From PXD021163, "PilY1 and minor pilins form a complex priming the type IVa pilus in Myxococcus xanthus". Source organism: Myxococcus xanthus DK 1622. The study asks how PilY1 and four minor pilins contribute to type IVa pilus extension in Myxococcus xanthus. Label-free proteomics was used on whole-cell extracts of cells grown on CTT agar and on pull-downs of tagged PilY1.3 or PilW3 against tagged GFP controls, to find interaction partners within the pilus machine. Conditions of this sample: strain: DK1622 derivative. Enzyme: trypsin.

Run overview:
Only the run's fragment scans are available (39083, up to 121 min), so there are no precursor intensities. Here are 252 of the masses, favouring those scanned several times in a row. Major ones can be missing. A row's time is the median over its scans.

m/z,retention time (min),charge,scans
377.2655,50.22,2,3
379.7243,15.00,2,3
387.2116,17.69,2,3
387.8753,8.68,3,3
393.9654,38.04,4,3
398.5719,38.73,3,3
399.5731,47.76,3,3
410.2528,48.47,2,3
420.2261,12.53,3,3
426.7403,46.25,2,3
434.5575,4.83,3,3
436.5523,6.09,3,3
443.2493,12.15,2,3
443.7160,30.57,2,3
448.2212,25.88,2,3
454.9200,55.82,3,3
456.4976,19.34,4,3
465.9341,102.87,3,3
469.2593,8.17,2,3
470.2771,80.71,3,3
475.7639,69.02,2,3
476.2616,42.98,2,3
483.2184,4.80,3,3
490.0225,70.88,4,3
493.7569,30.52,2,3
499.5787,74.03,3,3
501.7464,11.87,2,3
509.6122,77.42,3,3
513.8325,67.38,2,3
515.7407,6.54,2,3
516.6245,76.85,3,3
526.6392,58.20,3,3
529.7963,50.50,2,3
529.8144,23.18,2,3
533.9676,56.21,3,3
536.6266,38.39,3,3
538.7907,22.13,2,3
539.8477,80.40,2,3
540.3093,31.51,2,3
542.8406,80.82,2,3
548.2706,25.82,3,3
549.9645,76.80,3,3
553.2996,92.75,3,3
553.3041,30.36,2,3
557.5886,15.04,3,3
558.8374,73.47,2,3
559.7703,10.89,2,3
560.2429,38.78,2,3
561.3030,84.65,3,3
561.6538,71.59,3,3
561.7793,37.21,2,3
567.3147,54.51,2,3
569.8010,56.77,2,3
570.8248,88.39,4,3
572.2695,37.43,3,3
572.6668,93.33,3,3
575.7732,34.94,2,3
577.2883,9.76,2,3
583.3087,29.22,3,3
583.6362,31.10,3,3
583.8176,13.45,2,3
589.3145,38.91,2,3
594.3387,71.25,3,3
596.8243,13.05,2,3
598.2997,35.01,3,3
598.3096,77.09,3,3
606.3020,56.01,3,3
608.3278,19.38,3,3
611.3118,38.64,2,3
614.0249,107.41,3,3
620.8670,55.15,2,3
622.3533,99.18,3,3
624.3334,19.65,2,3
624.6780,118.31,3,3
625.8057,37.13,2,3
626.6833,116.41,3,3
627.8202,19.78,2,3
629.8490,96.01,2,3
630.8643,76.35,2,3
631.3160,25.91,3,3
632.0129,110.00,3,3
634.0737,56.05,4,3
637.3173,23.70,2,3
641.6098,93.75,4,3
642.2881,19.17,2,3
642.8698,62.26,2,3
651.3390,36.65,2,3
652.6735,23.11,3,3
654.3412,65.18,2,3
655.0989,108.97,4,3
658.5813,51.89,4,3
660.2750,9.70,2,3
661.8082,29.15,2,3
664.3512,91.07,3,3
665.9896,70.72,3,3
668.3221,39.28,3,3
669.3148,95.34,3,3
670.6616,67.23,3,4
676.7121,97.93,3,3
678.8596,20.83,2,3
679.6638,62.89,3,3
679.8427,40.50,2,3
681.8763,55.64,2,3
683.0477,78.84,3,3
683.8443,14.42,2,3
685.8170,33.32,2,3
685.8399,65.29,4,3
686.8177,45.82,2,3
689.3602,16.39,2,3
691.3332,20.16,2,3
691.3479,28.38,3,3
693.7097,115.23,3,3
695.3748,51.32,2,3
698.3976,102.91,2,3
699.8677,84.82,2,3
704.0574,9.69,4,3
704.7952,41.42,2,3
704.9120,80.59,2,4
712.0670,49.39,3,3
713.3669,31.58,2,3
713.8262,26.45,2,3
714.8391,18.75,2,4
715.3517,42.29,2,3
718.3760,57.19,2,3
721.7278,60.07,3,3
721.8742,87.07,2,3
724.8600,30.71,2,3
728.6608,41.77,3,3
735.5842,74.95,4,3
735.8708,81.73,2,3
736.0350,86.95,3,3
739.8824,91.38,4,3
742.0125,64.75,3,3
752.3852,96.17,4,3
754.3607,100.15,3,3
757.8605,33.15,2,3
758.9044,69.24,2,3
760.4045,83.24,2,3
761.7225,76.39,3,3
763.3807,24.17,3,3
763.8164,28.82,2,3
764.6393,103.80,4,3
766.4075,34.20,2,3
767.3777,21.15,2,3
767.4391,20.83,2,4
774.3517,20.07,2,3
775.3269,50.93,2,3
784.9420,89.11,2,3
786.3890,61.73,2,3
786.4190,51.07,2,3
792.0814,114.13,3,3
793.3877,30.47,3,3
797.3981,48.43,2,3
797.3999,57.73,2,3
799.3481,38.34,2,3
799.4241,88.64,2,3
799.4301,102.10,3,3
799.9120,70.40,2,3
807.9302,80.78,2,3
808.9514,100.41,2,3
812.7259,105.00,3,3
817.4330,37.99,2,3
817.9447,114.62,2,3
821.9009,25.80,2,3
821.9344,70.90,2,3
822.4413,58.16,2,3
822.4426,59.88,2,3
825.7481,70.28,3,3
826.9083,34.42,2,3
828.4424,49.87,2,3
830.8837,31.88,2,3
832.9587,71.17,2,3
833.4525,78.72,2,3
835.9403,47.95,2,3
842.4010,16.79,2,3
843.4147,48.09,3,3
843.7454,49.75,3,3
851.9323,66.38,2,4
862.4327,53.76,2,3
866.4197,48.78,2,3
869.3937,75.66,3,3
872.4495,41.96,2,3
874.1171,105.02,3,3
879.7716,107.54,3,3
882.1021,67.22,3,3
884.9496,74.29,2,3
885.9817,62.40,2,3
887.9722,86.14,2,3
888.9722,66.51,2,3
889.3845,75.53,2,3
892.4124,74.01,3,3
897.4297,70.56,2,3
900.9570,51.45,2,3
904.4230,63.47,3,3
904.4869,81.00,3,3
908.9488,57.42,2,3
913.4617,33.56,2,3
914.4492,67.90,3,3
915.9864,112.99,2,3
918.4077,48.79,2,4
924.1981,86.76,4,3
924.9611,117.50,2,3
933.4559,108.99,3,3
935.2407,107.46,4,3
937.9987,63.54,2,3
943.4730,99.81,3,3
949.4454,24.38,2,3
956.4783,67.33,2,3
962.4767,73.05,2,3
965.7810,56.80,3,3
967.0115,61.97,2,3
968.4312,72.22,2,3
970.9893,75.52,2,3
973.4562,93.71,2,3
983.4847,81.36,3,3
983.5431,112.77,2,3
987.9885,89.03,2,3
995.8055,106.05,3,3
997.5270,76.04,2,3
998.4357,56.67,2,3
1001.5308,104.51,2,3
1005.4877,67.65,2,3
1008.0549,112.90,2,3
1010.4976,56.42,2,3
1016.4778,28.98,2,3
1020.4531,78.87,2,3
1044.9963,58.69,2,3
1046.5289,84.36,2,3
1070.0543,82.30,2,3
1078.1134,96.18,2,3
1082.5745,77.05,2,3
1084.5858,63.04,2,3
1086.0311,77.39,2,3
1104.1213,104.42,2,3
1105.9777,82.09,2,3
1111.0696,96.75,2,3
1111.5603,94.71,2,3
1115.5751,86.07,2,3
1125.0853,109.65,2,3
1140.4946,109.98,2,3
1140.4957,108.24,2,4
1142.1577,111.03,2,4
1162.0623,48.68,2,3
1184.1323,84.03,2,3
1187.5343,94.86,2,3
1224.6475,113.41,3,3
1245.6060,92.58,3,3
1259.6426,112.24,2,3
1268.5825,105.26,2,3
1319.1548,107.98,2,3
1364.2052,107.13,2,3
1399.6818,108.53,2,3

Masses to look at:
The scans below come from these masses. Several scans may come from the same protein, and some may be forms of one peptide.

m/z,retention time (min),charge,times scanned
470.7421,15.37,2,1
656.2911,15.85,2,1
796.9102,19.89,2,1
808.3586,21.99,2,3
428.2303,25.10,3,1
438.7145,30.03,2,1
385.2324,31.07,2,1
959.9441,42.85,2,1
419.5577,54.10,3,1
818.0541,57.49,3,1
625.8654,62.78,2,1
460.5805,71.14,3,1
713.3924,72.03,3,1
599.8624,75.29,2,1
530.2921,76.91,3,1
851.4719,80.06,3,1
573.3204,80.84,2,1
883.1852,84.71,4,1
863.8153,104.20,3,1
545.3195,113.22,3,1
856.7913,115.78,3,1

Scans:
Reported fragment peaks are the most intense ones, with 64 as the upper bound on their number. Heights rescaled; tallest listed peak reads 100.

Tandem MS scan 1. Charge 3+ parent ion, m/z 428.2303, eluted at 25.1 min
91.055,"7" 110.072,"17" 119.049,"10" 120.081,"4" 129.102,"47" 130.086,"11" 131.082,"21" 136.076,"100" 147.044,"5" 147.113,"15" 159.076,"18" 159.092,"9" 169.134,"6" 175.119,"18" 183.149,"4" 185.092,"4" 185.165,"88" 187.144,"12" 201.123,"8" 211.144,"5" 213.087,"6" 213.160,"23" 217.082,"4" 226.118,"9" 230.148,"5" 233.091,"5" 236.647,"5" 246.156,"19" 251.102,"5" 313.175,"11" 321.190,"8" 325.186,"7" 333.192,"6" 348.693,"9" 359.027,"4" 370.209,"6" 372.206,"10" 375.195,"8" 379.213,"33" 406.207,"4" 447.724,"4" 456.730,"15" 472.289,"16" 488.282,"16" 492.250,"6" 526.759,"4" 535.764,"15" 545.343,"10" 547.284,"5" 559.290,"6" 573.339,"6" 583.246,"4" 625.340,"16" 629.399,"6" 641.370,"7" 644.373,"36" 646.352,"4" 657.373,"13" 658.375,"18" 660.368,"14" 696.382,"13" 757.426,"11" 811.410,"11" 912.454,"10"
Suggested sequence: LVSATDAHLEAR
Reliability: high
Protein: Sigma-54 dependent transcriptional regulator, Fis family (MXAN_5048, Q1D2C0)
Ion assignments:
110.072,imm(H)
175.119,y1
185.165,a2
213.160,b2
246.156,y2
313.175,y5^2+
348.693,y6^2+
375.195,y3
406.207,y7^2+
447.724,y8-H2O^2+
456.730,y8^2+
488.282,y4
492.250,y9^2+
526.759,y10-H2O^2+
535.764,y10^2+
625.340,y5
696.382,y6
811.410,y7
912.454,y8

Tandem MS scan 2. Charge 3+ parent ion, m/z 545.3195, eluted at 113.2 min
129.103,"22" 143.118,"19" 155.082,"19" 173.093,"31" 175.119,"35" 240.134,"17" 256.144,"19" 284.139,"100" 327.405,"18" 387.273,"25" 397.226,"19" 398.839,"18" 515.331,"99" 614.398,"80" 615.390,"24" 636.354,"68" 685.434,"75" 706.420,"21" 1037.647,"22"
Suggested sequence: AEPWLPAALAVQLVR
Reliability: fairly high
Protein: Sigma-54 dependent transcriptional regulator, Fis family (MXAN_5048, Q1D2C0)
Ion assignments:
173.093,a2
175.119,y1
240.134,int(PAA)
256.144,int(PW-CO)
284.139,int(PW)
387.273,y3
397.226,int(PWL)
515.331,y4
614.398,y5
636.354,int(PWLPAA)
685.434,y6
1037.647,y10

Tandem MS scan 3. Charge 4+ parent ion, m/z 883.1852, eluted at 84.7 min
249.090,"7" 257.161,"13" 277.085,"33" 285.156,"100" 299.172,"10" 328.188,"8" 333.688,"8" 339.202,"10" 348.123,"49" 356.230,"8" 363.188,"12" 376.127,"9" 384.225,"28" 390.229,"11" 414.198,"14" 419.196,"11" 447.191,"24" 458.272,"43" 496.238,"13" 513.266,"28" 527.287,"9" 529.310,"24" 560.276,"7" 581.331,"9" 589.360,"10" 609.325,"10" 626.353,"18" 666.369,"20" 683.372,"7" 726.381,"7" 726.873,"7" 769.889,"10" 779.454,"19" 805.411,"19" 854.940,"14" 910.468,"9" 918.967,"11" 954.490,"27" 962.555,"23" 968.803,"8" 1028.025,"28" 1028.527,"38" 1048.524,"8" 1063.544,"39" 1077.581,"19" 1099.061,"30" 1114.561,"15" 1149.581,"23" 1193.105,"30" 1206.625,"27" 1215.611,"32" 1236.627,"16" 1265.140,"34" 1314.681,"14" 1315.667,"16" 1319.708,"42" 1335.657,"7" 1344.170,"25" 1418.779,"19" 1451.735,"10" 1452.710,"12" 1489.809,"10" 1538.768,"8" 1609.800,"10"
Suggested sequence: ANVVELGC[+57.0215]GTGSSTAAFAQVASHVTGYDIHAPSVR
Reliability: high
Protein: Methyltransferase type 12 domain-containing protein (MXAN_2245, Q1DA57)
Ion assignments:
257.161,a3
285.156,b3
299.172,int(AQV)
328.188,int(VVE)
333.688,y6^2+
356.230,a4
376.127,int(GC[+57.0215]GT)
384.225,b4
390.229,y7^2+
458.272,y4
496.238,b5-NH3
513.266,b5
529.310,y5
609.325,b6-NH3
626.353,b6
666.369,y6
683.372,b7
726.381,y13^2+
769.889,y14^2+
779.454,y7
805.411,y15^2+
854.940,y16^2+
910.468,y17-NH3^2+
918.967,y17^2+
954.490,y18^2+
968.803,y29^3+
1028.025,y19^2+
1028.527,y19^2+ iso1
1063.544,y20^2+
1099.061,y21^2+
1114.561,y10
1149.581,y22^2+
1193.105,y23^2+
1215.611,y11
1236.627,y24^2+
1265.140,y25^2+
1314.681,y12
1315.667,y26^2+
1335.657,y27-NH3^2+
1344.170,y27^2+
1451.735,y13
1452.710,y29^2+
1538.768,y14
1609.800,y15
Looks chimeric with: M[+15.9949]EAVLEDPYILISEK, 2+, precursor 883.45. Ions: b2 277.085, b3 348.123, y3 363.188, b4 447.191, b5 560.276, y5 589.360, y8 962.555, y9 1077.581, y10 1206.625, y11 1319.708, y12 1418.779, y13 1489.809

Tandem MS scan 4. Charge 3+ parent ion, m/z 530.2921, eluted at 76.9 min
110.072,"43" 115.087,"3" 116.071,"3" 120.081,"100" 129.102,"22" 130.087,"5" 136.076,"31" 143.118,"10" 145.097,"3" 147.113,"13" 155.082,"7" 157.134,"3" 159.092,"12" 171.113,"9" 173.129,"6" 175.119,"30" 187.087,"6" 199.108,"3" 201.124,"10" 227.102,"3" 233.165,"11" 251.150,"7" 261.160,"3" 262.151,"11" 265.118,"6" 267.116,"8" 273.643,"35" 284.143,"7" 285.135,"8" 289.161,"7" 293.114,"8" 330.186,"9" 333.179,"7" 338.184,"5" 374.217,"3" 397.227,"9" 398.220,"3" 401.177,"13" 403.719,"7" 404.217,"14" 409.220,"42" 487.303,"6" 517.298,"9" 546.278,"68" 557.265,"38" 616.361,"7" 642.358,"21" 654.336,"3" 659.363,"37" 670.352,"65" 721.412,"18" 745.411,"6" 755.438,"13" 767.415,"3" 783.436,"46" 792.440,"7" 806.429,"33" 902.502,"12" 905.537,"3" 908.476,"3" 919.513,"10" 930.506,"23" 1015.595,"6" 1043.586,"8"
Suggested sequence: REDVGLLFLHFSR
Reliability: high
Protein: Sigma-54 dependent transcriptional regulator, Fis family (MXAN_5048, Q1D2C0)
Ion assignments:
110.072,imm(H)
120.081,imm(F)
143.118,int(GL-CO)
171.113,int(GL)
175.119,y1
233.165,int(LF-CO)
251.150,int(LH)
261.160,int(LF)
262.151,y2
273.643,y4^2+
285.135,int(HF)
330.186,y5^2+
398.220,int(FLH)
401.177,b3
403.719,y6^2+
409.220,y3
546.278,y4
557.265,b5
642.358,a6
659.363,y5
670.352,b6
755.438,a7
783.436,b7
806.429,y6
919.513,y7
930.506,b8
1015.595,a9
1043.586,b9

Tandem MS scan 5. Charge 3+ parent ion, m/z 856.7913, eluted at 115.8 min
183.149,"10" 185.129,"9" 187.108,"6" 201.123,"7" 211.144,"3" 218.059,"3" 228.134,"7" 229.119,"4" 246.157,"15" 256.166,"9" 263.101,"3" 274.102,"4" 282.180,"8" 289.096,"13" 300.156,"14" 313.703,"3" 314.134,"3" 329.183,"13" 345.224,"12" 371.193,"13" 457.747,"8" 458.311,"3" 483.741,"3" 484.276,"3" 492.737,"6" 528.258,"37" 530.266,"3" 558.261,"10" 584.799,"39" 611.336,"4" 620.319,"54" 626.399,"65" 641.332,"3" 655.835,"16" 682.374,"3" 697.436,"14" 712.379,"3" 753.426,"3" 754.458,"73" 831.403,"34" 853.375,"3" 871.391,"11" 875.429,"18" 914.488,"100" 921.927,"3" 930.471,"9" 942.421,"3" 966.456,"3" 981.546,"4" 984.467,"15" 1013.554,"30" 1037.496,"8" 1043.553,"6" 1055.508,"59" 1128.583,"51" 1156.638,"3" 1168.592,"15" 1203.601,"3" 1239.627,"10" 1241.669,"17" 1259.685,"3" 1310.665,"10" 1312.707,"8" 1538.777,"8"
Suggested sequence: not identified

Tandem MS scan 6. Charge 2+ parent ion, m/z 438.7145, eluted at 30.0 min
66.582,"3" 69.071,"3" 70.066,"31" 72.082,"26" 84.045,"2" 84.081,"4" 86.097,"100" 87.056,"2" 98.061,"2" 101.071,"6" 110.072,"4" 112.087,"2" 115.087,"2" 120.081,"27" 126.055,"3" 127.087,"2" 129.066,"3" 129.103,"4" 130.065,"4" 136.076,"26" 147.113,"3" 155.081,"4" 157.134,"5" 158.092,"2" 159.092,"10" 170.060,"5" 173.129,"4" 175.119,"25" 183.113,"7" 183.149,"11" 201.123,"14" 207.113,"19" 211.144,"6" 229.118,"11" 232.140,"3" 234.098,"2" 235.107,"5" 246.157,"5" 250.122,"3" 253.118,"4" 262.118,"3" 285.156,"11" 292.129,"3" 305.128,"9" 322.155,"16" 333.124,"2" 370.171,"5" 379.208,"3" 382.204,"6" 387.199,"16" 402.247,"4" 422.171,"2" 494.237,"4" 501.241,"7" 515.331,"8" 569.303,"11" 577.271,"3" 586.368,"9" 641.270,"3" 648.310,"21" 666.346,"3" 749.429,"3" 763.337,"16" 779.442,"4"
Suggested sequence: IDFNPDR
Reliability: high
Protein: Outer membrane protein beta-barrel domain-containing protein (MXAN_5809, Q1D077)
Ion assignments:
70.066,imm(P)
86.097,imm(L/I)
87.056,imm(N)
112.087,imm(R-NH3)
120.081,imm(F)
158.092,y1-NH3
175.119,y1
201.123,a2
229.118,b2
262.118,int(FN)
370.171,y3-NH3
387.199,y3
501.241,y4
648.310,y5
763.337,y6

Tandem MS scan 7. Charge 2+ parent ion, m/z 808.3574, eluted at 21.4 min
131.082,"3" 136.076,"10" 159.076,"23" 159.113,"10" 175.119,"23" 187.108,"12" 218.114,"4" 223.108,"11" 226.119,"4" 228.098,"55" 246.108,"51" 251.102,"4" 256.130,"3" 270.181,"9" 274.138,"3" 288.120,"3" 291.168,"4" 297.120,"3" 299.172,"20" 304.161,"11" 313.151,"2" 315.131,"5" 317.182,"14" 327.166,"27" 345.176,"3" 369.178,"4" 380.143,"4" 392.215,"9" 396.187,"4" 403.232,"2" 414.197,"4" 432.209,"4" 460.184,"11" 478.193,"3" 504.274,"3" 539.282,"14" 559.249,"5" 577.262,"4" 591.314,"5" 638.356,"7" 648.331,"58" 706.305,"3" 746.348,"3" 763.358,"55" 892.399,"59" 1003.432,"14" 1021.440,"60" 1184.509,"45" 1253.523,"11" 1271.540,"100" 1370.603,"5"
Suggested sequence: TGSVSYEEN[+0.9840]GSTVER
Reliability: high
Protein: Outer membrane protein beta-barrel domain-containing protein (MXAN_5809, Q1D077)
Ion assignments:
131.082,a2
136.076,imm(Y)
159.076,b2
159.113,int(SV-CO)
175.119,y1
187.108,int(SV)
218.114,a3
223.108,int(SY-CO)
228.098,b3-H2O
246.108,b3
251.102,int(SY)
256.130,int(SVS-H2O)
274.138,int(SVS)
304.161,y2
317.182,a4
327.166,b4-H2O
345.176,b4
380.143,int(SYE)
403.232,y3
414.197,b5-H2O
432.209,b5
504.274,y4
577.262,b6-H2O
591.314,y5
648.331,y6
706.305,b7-H2O
763.358,y7
892.399,y8
1003.432,y9-H2O
1021.440,y9
1184.509,y10
1253.523,y11-H2O
1271.540,y11
1370.603,y12

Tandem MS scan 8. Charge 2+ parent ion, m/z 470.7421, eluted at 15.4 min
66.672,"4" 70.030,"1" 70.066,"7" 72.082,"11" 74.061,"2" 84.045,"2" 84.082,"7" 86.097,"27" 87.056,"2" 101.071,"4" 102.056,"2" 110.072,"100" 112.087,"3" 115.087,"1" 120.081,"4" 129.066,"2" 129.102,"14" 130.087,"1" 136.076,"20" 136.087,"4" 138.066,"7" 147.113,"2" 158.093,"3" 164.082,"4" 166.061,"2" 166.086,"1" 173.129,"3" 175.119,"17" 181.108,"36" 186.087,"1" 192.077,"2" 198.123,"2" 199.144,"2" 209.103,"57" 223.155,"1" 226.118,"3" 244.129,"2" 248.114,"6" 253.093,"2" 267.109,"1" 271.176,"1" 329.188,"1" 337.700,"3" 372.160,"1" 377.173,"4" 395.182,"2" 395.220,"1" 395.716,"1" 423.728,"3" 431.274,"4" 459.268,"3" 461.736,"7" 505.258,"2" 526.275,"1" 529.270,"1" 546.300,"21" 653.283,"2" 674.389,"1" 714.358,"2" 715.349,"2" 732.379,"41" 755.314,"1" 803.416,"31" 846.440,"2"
Suggested sequence: HAWSGNIR
Reliability: high
Protein: Sigma-54 dependent transcriptional regulator, Fis family (MXAN_5048, Q1D2C0)
Ion assignments:
86.097,imm(L/I)
87.056,imm(N)
110.072,imm(H)
112.087,imm(R-NH3)
158.093,y1-NH3
175.119,y1
181.108,a2
209.103,b2
271.176,y2-NH3
377.173,b3-H2O
395.182,b3
459.268,y4
461.736,prec-H2O^2+
529.270,y5-NH3
546.300,y5
653.283,b6
715.349,y6-NH3
732.379,y6
803.416,y7

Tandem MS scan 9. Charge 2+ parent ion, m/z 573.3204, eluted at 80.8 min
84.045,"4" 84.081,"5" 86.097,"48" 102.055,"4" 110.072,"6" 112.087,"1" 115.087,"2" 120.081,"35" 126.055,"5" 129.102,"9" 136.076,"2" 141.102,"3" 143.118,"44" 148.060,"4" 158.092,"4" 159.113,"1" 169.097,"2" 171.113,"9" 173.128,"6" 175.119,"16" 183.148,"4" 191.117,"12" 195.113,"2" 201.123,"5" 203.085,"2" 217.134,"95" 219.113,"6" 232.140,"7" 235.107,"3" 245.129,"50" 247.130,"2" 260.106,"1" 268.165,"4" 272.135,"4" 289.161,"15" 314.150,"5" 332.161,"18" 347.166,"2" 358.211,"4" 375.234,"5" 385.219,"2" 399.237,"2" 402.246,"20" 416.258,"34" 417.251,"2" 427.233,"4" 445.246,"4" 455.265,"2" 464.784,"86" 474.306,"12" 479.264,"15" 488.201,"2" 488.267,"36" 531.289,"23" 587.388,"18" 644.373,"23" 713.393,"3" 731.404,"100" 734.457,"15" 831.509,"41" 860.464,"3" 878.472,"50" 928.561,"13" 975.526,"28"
Suggested sequence: GLPFSLELGGR
Reliability: high
Protein: Outer membrane protein beta-barrel domain-containing protein (MXAN_5809, Q1D077)
Ion assignments:
84.045,imm(E-H2O)
86.097,imm(L/I)
102.055,imm(E)
112.087,imm(R-NH3)
120.081,imm(F)
143.118,a2
158.092,y1-NH3
171.113,b2
173.128,int(SL-CO)
175.119,y1
201.123,int(SL)
217.134,int(PF-CO)
232.140,y2
235.107,int(FS)
245.129,int(PF)
268.165,b3
272.135,y3-NH3
289.161,y3
314.150,int(PFS-H2O)
332.161,int(PFS)
358.211,int(LPF)
385.219,y4-NH3
402.246,y4
445.246,int(LPFS)
479.264,y9-H2O^2+
488.267,y9^2+
531.289,y5
644.373,y6
713.393,y7-H2O
731.404,y7
860.464,y8-H2O
878.472,y8
975.526,y9
Looks chimeric with: FAPPFIVTVR, 2+, precursor 573.84. Ions: b2 219.113, y3 375.234, y4 474.306, y5 587.388, y6 734.457, y7 831.509, y8 928.561

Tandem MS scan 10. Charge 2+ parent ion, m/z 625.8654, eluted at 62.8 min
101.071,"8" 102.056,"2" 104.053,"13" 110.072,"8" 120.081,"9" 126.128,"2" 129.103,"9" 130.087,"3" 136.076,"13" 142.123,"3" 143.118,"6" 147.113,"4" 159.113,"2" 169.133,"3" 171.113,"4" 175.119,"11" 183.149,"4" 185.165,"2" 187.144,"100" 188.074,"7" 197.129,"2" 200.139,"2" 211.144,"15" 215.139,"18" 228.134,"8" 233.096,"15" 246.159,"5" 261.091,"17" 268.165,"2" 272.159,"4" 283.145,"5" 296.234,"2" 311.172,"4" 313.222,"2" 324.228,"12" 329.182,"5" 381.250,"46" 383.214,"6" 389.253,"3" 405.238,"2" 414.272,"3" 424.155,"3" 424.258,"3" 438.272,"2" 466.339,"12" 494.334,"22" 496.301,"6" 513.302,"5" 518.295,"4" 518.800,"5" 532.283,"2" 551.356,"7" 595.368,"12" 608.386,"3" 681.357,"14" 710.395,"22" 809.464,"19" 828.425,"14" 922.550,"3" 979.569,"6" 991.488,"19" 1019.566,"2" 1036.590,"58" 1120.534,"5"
Suggested sequence: TIGGLVDVLHAR
Reliability: high
Protein: Acyl carrier protein (MXAN_3949, Q1D5E4)
Ion assignments:
110.072,imm(H)
143.118,int(IG-CO)
171.113,int(IG)
175.119,y1
187.144,a2
197.129,b2-H2O
215.139,b2
228.134,int(IGG)
246.159,y2
272.159,b3
311.172,b4-H2O
329.182,b4
383.214,y3
405.238,y7^2+
424.258,b5-H2O
496.301,y4
518.800,y10^2+
595.368,y5
710.395,y6
809.464,y7
922.550,y8
979.569,y9
1019.566,y10-NH3
1036.590,y10
Looks chimeric with: MEYFYETLR, 2+, precursor 626.29. Ions: b2 261.091, y3 389.253, b3 424.155, y4 518.295, y5 681.357, y6 828.425, y7 991.488, y8 1120.534

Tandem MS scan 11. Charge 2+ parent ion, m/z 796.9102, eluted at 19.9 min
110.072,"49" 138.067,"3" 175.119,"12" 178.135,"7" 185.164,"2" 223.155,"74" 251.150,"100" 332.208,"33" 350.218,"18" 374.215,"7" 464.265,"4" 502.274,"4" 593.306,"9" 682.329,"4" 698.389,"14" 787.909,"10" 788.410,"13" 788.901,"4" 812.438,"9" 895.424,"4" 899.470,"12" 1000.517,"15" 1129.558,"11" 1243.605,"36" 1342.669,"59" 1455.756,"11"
Suggested sequence: HLVNETSNPVQAQR
Reliability: high
Protein: Methyltransferase type 12 domain-containing protein (MXAN_2245, Q1DA57)
Ion assignments:
110.072,imm(H)
175.119,y1
223.155,a2
251.150,b2
332.208,b3-H2O
350.218,b3
374.215,y3
464.265,b4
502.274,y4
593.306,b5
698.389,y6
787.909,prec-H2O^2+
788.410,prec-H2O^2+ iso1
812.438,y7
895.424,b8
899.470,y8
1000.517,y9
1129.558,y10
1243.605,y11
1342.669,y12
1455.756,y13

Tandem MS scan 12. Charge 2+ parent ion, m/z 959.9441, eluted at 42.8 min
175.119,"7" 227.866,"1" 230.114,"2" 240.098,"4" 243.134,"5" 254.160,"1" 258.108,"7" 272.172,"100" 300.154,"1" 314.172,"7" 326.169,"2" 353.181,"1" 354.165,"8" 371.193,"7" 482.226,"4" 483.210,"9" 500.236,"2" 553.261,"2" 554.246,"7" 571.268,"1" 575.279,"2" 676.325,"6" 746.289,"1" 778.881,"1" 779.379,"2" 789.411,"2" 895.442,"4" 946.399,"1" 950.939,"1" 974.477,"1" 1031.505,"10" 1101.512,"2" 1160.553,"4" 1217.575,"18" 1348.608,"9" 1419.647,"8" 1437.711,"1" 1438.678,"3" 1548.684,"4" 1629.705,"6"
Suggested sequence: QELEAMGEGGQLTTSDPR
Reliability: high
Protein: Sigma-54 dependent transcriptional regulator, Fis family (MXAN_5048, Q1D2C0)
Ion assignments:
175.119,y1
230.114,a2
240.098,b2-H2O
243.134,int(EL)
254.160,y2-H2O
258.108,b2
272.172,y2
314.172,int(LEA)
353.181,b3-H2O
354.165,b3-NH3
371.193,b3
482.226,b4-H2O
483.210,b4-NH3
500.236,b4
553.261,b5-H2O
554.246,b5-NH3
571.268,b5
575.279,y5
676.325,y6
789.411,y7
950.939,prec-H2O^2+
1031.505,y10
1160.553,y11
1217.575,y12
1348.608,y13
1419.647,y14
1548.684,y15
1629.705,b16-H2O

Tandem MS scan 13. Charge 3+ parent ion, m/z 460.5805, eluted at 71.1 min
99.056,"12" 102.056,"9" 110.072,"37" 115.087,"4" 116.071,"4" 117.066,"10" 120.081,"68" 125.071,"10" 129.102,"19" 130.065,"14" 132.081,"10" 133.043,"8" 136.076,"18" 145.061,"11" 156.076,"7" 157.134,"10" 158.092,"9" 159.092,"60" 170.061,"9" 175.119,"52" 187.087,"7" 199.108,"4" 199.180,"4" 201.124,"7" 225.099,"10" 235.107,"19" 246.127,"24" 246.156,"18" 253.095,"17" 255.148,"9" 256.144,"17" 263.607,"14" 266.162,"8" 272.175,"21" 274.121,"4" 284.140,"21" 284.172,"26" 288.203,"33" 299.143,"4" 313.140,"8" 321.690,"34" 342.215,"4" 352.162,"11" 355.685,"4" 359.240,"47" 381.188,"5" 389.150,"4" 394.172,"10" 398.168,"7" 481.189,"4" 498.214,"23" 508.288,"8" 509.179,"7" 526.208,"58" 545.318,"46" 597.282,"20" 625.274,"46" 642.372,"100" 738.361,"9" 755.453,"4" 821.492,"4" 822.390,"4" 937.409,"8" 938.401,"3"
Suggested sequence: C[+57.0215]IDHVLPWLAR
Reliability: high
Protein: Methyltransferase type 12 domain-containing protein (MXAN_2245, Q1DA57)
Ion assignments:
110.072,imm(H)
133.043,a1
158.092,y1-NH3
159.092,imm(W)
175.119,y1
225.099,int(DH-CO)
246.127,a2
246.156,y2
253.095,int(DH)
256.144,int(PW-CO)
263.607,b4^2+
274.121,b2
284.140,int(PW)
313.140,b5^2+
321.690,y5^2+
342.215,y3-NH3
352.162,int(DHV)
359.240,y3
389.150,b3
498.214,a4
526.208,b4
545.318,y4
597.282,a5
625.274,b5
642.372,y5
738.361,b6
755.453,y6

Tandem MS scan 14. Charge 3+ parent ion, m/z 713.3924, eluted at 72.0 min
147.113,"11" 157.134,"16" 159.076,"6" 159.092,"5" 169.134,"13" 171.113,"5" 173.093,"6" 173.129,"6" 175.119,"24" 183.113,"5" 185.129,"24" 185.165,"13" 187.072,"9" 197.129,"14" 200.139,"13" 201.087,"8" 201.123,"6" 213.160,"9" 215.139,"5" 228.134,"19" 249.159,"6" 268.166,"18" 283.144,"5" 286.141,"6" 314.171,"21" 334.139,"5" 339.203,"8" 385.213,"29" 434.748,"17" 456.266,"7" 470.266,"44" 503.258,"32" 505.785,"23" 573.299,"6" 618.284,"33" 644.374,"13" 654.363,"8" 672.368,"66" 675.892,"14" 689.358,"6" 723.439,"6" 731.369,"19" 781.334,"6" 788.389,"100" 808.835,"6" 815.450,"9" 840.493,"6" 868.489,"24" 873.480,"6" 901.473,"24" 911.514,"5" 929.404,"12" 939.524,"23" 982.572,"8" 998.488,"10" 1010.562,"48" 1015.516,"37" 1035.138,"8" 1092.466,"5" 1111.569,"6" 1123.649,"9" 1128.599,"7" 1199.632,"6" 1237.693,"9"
Suggested sequence: RLESSVPVAALNLGIDAQER
Reliability: high
Protein: Tetratricopeptide repeat protein (MXAN_4561, Q1D3P4)
Ion assignments:
157.134,int(AL-CO)
159.076,int(DA-CO)
169.134,int(VP-CO)
171.113,int(VA)
175.119,y1
185.129,int(AL)
187.072,int(DA)
197.129,int(VP)
200.139,int(LN-CO)
228.134,int(LN)
268.166,int(PVA)
286.141,int(GID)
339.203,int(PVAA)
385.213,b7^2+
434.748,b8^2+
470.266,b9^2+
503.258,y4
505.785,b10^2+
573.299,b5
618.284,y5
644.374,a6
654.363,b6-H2O
672.368,b6
675.892,b13^2+
731.369,y6
788.389,y7
840.493,a8
868.489,b8
901.473,y8
939.524,b9
982.572,a10
998.488,y9-NH3
1010.562,b10
1015.516,y9
1111.569,y10-NH3
1123.649,b11
1128.599,y10
1199.632,y11
1237.693,b12

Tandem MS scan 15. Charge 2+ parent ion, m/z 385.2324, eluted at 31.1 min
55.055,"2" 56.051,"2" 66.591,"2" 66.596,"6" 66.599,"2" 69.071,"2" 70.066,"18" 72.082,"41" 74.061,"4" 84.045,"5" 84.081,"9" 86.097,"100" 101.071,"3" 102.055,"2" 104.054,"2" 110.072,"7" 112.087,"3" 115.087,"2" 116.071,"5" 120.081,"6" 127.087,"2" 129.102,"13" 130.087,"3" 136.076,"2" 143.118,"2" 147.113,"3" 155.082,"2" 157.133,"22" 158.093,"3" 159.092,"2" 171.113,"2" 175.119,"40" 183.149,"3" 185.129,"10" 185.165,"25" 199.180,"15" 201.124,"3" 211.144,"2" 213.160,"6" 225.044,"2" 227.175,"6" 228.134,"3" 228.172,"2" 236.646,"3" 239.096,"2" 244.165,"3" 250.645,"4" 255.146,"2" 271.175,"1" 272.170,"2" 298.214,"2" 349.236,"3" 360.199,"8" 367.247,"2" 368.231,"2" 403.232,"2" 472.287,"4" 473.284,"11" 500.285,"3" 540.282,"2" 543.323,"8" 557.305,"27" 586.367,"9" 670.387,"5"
Suggested sequence: VLGPLDR
Reliability: low
Also possible: VLGPVER [low]
The evidence is split between these peptides.
Protein: Deoxyuridine 5'-triphosphate nucleotidohydrolase (dut, Q1DAL8), if the peptide is right
Ion assignments (first sequence):
70.066,imm(P)
72.082,imm(V)
86.097,imm(L/I)
112.087,imm(R-NH3)
127.087,int(GP-CO)
143.118,int(LG-CO)
155.082,int(GP)
158.093,y1-NH3
171.113,int(LG)
175.119,y1
183.149,int(PL-CO)
185.165,a2
211.144,int(PL)
213.160,b2
250.645,y4^2+
403.232,y3
500.285,y4
540.282,y5-NH3
557.305,y5
670.387,y6

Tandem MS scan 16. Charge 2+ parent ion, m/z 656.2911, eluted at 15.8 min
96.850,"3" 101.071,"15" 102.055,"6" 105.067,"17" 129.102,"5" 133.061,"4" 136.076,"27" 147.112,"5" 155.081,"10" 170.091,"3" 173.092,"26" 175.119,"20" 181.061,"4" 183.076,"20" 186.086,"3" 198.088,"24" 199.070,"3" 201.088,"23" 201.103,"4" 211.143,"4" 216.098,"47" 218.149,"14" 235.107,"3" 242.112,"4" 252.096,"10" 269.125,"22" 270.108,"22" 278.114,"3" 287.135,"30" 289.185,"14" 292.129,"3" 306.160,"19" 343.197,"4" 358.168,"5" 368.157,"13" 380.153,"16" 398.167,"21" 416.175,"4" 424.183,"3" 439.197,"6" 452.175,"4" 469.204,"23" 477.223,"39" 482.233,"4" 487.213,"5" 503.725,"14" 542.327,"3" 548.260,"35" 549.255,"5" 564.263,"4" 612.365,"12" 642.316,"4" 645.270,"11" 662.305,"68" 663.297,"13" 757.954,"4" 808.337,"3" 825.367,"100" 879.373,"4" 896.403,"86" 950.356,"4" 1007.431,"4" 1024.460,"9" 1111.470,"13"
Suggested sequence: EASQAYNAGNMR
Reliability: high
Protein: Tetratricopeptide repeat protein (MXAN_4561, Q1D3P4)
Ion assignments:
101.071,imm(Q)
102.055,a1
136.076,imm(Y)
173.092,a2
175.119,y1
183.076,b2-H2O
186.086,int(NA)
198.088,int(SQ-H2O)
201.088,b2
216.098,int(SQ)
235.107,int(AY)
269.125,int(ASQ-H2O)
270.108,b3-H2O
278.114,int(YN)
287.135,int(ASQ)
306.160,y2
398.167,b4-H2O
416.175,b4
469.204,b5-H2O
477.223,y4
487.213,b5
548.260,y5
645.270,y6-NH3
662.305,y6
808.337,y7-NH3
825.367,y7
879.373,y8-NH3
896.403,y8
1007.431,y9-NH3
1024.460,y9

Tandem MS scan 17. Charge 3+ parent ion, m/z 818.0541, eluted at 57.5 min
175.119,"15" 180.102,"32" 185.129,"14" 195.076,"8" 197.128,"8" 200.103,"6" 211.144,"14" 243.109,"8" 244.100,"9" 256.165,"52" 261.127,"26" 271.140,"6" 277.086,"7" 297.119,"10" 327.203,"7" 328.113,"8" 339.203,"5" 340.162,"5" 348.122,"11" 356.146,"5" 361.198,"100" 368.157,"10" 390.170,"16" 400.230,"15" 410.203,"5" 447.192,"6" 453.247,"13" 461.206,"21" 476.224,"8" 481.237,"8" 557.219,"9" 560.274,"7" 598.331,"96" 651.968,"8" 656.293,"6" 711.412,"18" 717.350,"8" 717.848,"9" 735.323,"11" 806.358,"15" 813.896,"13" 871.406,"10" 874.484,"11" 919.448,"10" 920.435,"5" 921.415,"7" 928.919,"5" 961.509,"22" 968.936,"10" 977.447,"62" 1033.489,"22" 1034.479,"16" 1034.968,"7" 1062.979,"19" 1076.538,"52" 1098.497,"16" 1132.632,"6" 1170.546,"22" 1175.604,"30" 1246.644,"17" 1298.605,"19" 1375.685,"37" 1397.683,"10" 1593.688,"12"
Suggested sequence: AALAGNPDDTQVQHNLAC[+57.0215]VDWR picked at isotope +1
Reliability: high
Protein: Tetratricopeptide repeat protein (MXAN_4561, Q1D3P4)
Ion assignments:
175.119,y1
185.129,int(AL)
243.109,int(AGN)
256.165,b3
327.203,b4
328.113,int(PDD)
340.162,int(AGNP)
361.198,y2
476.224,y3
481.237,b6-NH3
557.219,int(PDDTQ)
656.293,int(PDDTQV)
735.323,y5
806.358,y6
813.896,y13^2+
871.406,y14^2+
919.448,y7
928.919,y15^2+
968.936,y16-NH3^2+
977.447,y16^2+
1033.489,y8
1062.979,y18^2+
1098.497,y19^2+
1170.546,y9
1298.605,y10
1397.683,y11

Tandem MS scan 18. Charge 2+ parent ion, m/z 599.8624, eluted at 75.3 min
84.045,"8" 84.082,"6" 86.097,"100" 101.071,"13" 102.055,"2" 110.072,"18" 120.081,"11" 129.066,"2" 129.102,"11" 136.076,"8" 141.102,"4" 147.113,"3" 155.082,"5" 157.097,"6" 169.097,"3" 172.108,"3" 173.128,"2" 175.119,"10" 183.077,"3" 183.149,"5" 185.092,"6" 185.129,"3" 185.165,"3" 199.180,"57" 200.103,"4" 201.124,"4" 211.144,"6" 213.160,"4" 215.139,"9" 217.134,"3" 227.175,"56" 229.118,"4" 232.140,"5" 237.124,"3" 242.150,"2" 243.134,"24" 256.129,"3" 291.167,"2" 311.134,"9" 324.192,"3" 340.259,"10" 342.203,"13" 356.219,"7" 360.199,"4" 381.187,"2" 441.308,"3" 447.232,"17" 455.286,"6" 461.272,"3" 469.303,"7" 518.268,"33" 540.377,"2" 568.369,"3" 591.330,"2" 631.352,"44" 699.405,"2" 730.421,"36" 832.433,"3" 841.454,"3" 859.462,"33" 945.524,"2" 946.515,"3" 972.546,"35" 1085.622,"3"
Suggested sequence: LLLEVLASQGR
Reliability: high
Protein: Sigma-54 dependent transcriptional regulator, Fis family (MXAN_5048, Q1D2C0)
Ion assignments:
84.045,imm(E-H2O)
86.097,imm(L/I)
101.071,imm(Q)
102.055,imm(E)
175.119,y1
185.129,int(LA)
185.165,int(VL-CO)
199.180,a2
201.124,int(EV-CO)
213.160,int(VL)
215.139,int(LE-CO)
227.175,b2
229.118,int(EV)
232.140,y2
243.134,int(LE)
324.192,int(LEV-H2O)
340.259,b3
342.203,int(LEV)
356.219,int(LLE)
360.199,y3
441.308,a4
447.232,y4
455.286,int(LLEV)
469.303,b4
518.268,y5
540.377,a5
568.369,b5
631.352,y6
730.421,y7
841.454,y8-H2O
859.462,y8
972.546,y9
1085.622,y10

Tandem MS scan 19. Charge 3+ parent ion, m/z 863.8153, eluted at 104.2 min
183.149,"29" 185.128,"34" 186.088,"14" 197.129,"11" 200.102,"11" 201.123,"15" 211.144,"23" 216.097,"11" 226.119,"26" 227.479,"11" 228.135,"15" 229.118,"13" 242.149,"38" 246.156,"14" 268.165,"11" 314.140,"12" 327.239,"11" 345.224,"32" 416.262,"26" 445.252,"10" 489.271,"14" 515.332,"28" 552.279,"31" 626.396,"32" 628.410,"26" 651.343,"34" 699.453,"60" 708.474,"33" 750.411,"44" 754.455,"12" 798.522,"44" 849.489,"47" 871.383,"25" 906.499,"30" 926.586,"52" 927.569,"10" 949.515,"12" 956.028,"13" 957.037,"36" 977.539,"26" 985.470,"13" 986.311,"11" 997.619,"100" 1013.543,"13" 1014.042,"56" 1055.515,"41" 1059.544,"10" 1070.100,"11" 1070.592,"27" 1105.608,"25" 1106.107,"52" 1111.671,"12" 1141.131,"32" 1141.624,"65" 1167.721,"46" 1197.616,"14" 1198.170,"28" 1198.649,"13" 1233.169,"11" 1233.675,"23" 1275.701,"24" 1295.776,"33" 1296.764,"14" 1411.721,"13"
Suggested sequence: not identified
A peptide near this m/z would explain some peaks: ATEHIVVVGAGQMGAGIAQVALVAGLR, 3+, precursor 863.49. Ions: y3 345.224, y4 416.262, y5 515.332, b5 552.279, y6 628.410, b6 651.343, y7 699.453, b7 750.411, y8 798.522, b8 849.489, b9 906.499, b10 977.539, y10 997.619, y12 1167.721, y14 1295.776

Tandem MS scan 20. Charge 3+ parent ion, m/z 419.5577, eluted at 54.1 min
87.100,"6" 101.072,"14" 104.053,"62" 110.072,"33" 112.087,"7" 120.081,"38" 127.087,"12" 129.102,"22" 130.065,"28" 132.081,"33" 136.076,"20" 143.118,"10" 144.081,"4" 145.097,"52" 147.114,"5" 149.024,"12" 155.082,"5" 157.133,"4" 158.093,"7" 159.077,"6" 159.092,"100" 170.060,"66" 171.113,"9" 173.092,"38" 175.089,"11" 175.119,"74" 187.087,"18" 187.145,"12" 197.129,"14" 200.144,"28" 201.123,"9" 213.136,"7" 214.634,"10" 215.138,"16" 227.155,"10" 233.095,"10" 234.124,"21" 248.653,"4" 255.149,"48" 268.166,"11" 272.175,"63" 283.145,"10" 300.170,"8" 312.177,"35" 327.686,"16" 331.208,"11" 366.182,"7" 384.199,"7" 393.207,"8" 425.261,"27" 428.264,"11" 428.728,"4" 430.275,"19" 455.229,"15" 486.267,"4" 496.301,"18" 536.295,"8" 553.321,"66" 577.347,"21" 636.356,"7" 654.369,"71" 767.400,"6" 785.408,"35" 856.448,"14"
Suggested sequence: WLTAMTGALHR
Reliability: high
Protein: Tetratricopeptide repeat protein (MXAN_4561, Q1D3P4)
Ion assignments:
104.053,imm(M)
110.072,imm(H)
112.087,imm(R-NH3)
145.097,int(TA-CO)
155.082,int(TA-H2O)
158.093,y1-NH3
159.077,int(TG)
159.092,imm(W)
173.092,int(TA)
175.119,y1
187.145,int(LT-CO)
197.129,int(LT-H2O)
213.136,y3^2+
215.138,int(LT)
233.095,int(MT)
248.653,y4^2+
272.175,a2
300.170,b2
312.177,y2
327.686,y6^2+
384.199,y7-H2O^2+
393.207,y7^2+
425.261,y3
428.728,y8^2+
496.301,y4
536.295,y5-NH3
553.321,y5
636.356,y6-H2O
654.369,y6
767.400,y7-H2O
785.408,y7
856.448,y8

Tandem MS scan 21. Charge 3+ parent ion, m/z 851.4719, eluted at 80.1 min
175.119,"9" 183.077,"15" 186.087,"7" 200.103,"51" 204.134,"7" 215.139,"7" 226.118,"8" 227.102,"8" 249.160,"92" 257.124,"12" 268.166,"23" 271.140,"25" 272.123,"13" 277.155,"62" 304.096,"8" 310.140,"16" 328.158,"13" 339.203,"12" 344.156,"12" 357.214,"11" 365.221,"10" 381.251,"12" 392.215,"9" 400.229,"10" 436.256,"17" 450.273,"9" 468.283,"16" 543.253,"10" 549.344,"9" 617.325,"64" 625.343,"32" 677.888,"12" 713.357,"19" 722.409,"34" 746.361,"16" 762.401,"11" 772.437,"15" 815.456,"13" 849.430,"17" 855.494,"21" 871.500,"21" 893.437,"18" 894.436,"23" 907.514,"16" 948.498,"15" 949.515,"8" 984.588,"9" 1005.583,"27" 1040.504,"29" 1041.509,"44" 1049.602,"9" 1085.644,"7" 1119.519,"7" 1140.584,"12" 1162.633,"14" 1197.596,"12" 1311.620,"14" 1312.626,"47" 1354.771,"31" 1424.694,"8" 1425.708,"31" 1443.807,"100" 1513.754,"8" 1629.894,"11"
Suggested sequence: AQAGQSPVALSVPALTIVSHPQPQR
Reliability: high
Protein: Sigma-54 dependent transcriptional regulator, Fis family (MXAN_5048, Q1D2C0)
Ion assignments:
175.119,y1
183.077,b2-NH3
200.103,b2
257.124,int(QAG)
268.166,int(PVA)
271.140,b3
328.158,b4
344.156,int(AGQS)
381.251,int(PVAL)
400.229,y3
468.283,int(PVALS)
543.253,b6
625.343,y5
722.409,y13^2+
762.401,y6
815.456,y15^2+
849.430,y7
907.514,y17^2+
948.498,y8
1005.583,y19^2+
1162.633,y10
1443.807,y13
1629.894,y15
Looks chimeric with: YILNGVFFEPQSTGK, 2+, precursor 850.44. Ions: y2 204.134, b2 277.155, y4 392.215, y6 617.325, y8 893.437, y9 1040.504

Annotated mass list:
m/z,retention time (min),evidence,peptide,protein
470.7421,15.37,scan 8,HAWSGNIR,"Sigma-54 dependent transcriptional regulator, Fis family (Q1D2C0)"
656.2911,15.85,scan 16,EASQAYNAGNMR,Tetratricopeptide repeat protein (Q1D3P4)
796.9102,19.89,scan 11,HLVNETSNPVQAQR,Methyltransferase type 12 domain-containing protein (Q1DA57)
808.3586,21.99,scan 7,TGSVSYEEN[+0.9840]GSTVER,Outer membrane protein beta-barrel domain-containing protein (Q1D077)
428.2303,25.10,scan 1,LVSATDAHLEAR,"Sigma-54 dependent transcriptional regulator, Fis family (Q1D2C0)"
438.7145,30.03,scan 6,IDFNPDR,Outer membrane protein beta-barrel domain-containing protein (Q1D077)
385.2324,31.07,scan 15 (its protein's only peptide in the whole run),VLGPLDR (uncertain),"dut, if the peptide is right (rests on one peptide)"
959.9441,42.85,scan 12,QELEAMGEGGQLTTSDPR,"Sigma-54 dependent transcriptional regulator, Fis family (Q1D2C0)"
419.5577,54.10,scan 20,WLTAMTGALHR,Tetratricopeptide repeat protein (Q1D3P4)
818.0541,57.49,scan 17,AALAGNPDDTQVQHNLAC[+57.0215]VDWR picked at isotope +1,Tetratricopeptide repeat protein (Q1D3P4)
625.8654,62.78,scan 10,TIGGLVDVLHAR,Acyl carrier protein (Q1D5E4)
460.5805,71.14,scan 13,C[+57.0215]IDHVLPWLAR,Methyltransferase type 12 domain-containing protein (Q1DA57)
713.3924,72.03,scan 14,RLESSVPVAALNLGIDAQER,Tetratricopeptide repeat protein (Q1D3P4)
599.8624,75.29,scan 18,LLLEVLASQGR,"Sigma-54 dependent transcriptional regulator, Fis family (Q1D2C0)"
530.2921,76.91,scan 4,REDVGLLFLHFSR,"Sigma-54 dependent transcriptional regulator, Fis family (Q1D2C0)"
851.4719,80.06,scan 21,AQAGQSPVALSVPALTIVSHPQPQR,"Sigma-54 dependent transcriptional regulator, Fis family (Q1D2C0)"
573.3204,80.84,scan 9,GLPFSLELGGR,Outer membrane protein beta-barrel domain-containing protein (Q1D077)
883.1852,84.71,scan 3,ANVVELGC[+57.0215]GTGSSTAAFAQVASHVTGYDIHAPSVR,Methyltransferase type 12 domain-containing protein (Q1DA57)
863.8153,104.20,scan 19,unlabelled,-
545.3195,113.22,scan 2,AEPWLPAALAVQLVR,"Sigma-54 dependent transcriptional regulator, Fis family (Q1D2C0)"
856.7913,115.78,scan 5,unlabelled,-

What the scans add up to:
- Scans 1, 2, 4, 8, 12, 18 and 21: 7 peptides of Sigma-54 dependent transcriptional regulator, Fis family (MXAN_5048, Q1D2C0). These scans cover residues 8-32, 37-47, 286-297 and 325-378 of its 529 residues.
- Scans 3, 11 and 13: 3 peptides of Methyltransferase type 12 domain-containing protein (MXAN_2245, Q1DA57). These scans cover residues 56-66, 73-107 and 324-337 of its 401 residues.
- Scans 6, 7 and 9: 3 peptides of Outer membrane protein beta-barrel domain-containing protein (MXAN_5809, Q1D077). These scans cover residues 114-124, 210-216 and 271-285 of its 301 residues.
- Scans 14, 16, 17 and 20: 4 peptides of Tetratricopeptide repeat protein (MXAN_4561, Q1D3P4). These scans cover residues 698-708, 710-721, 729-750 and 763-782 of its 838 residues.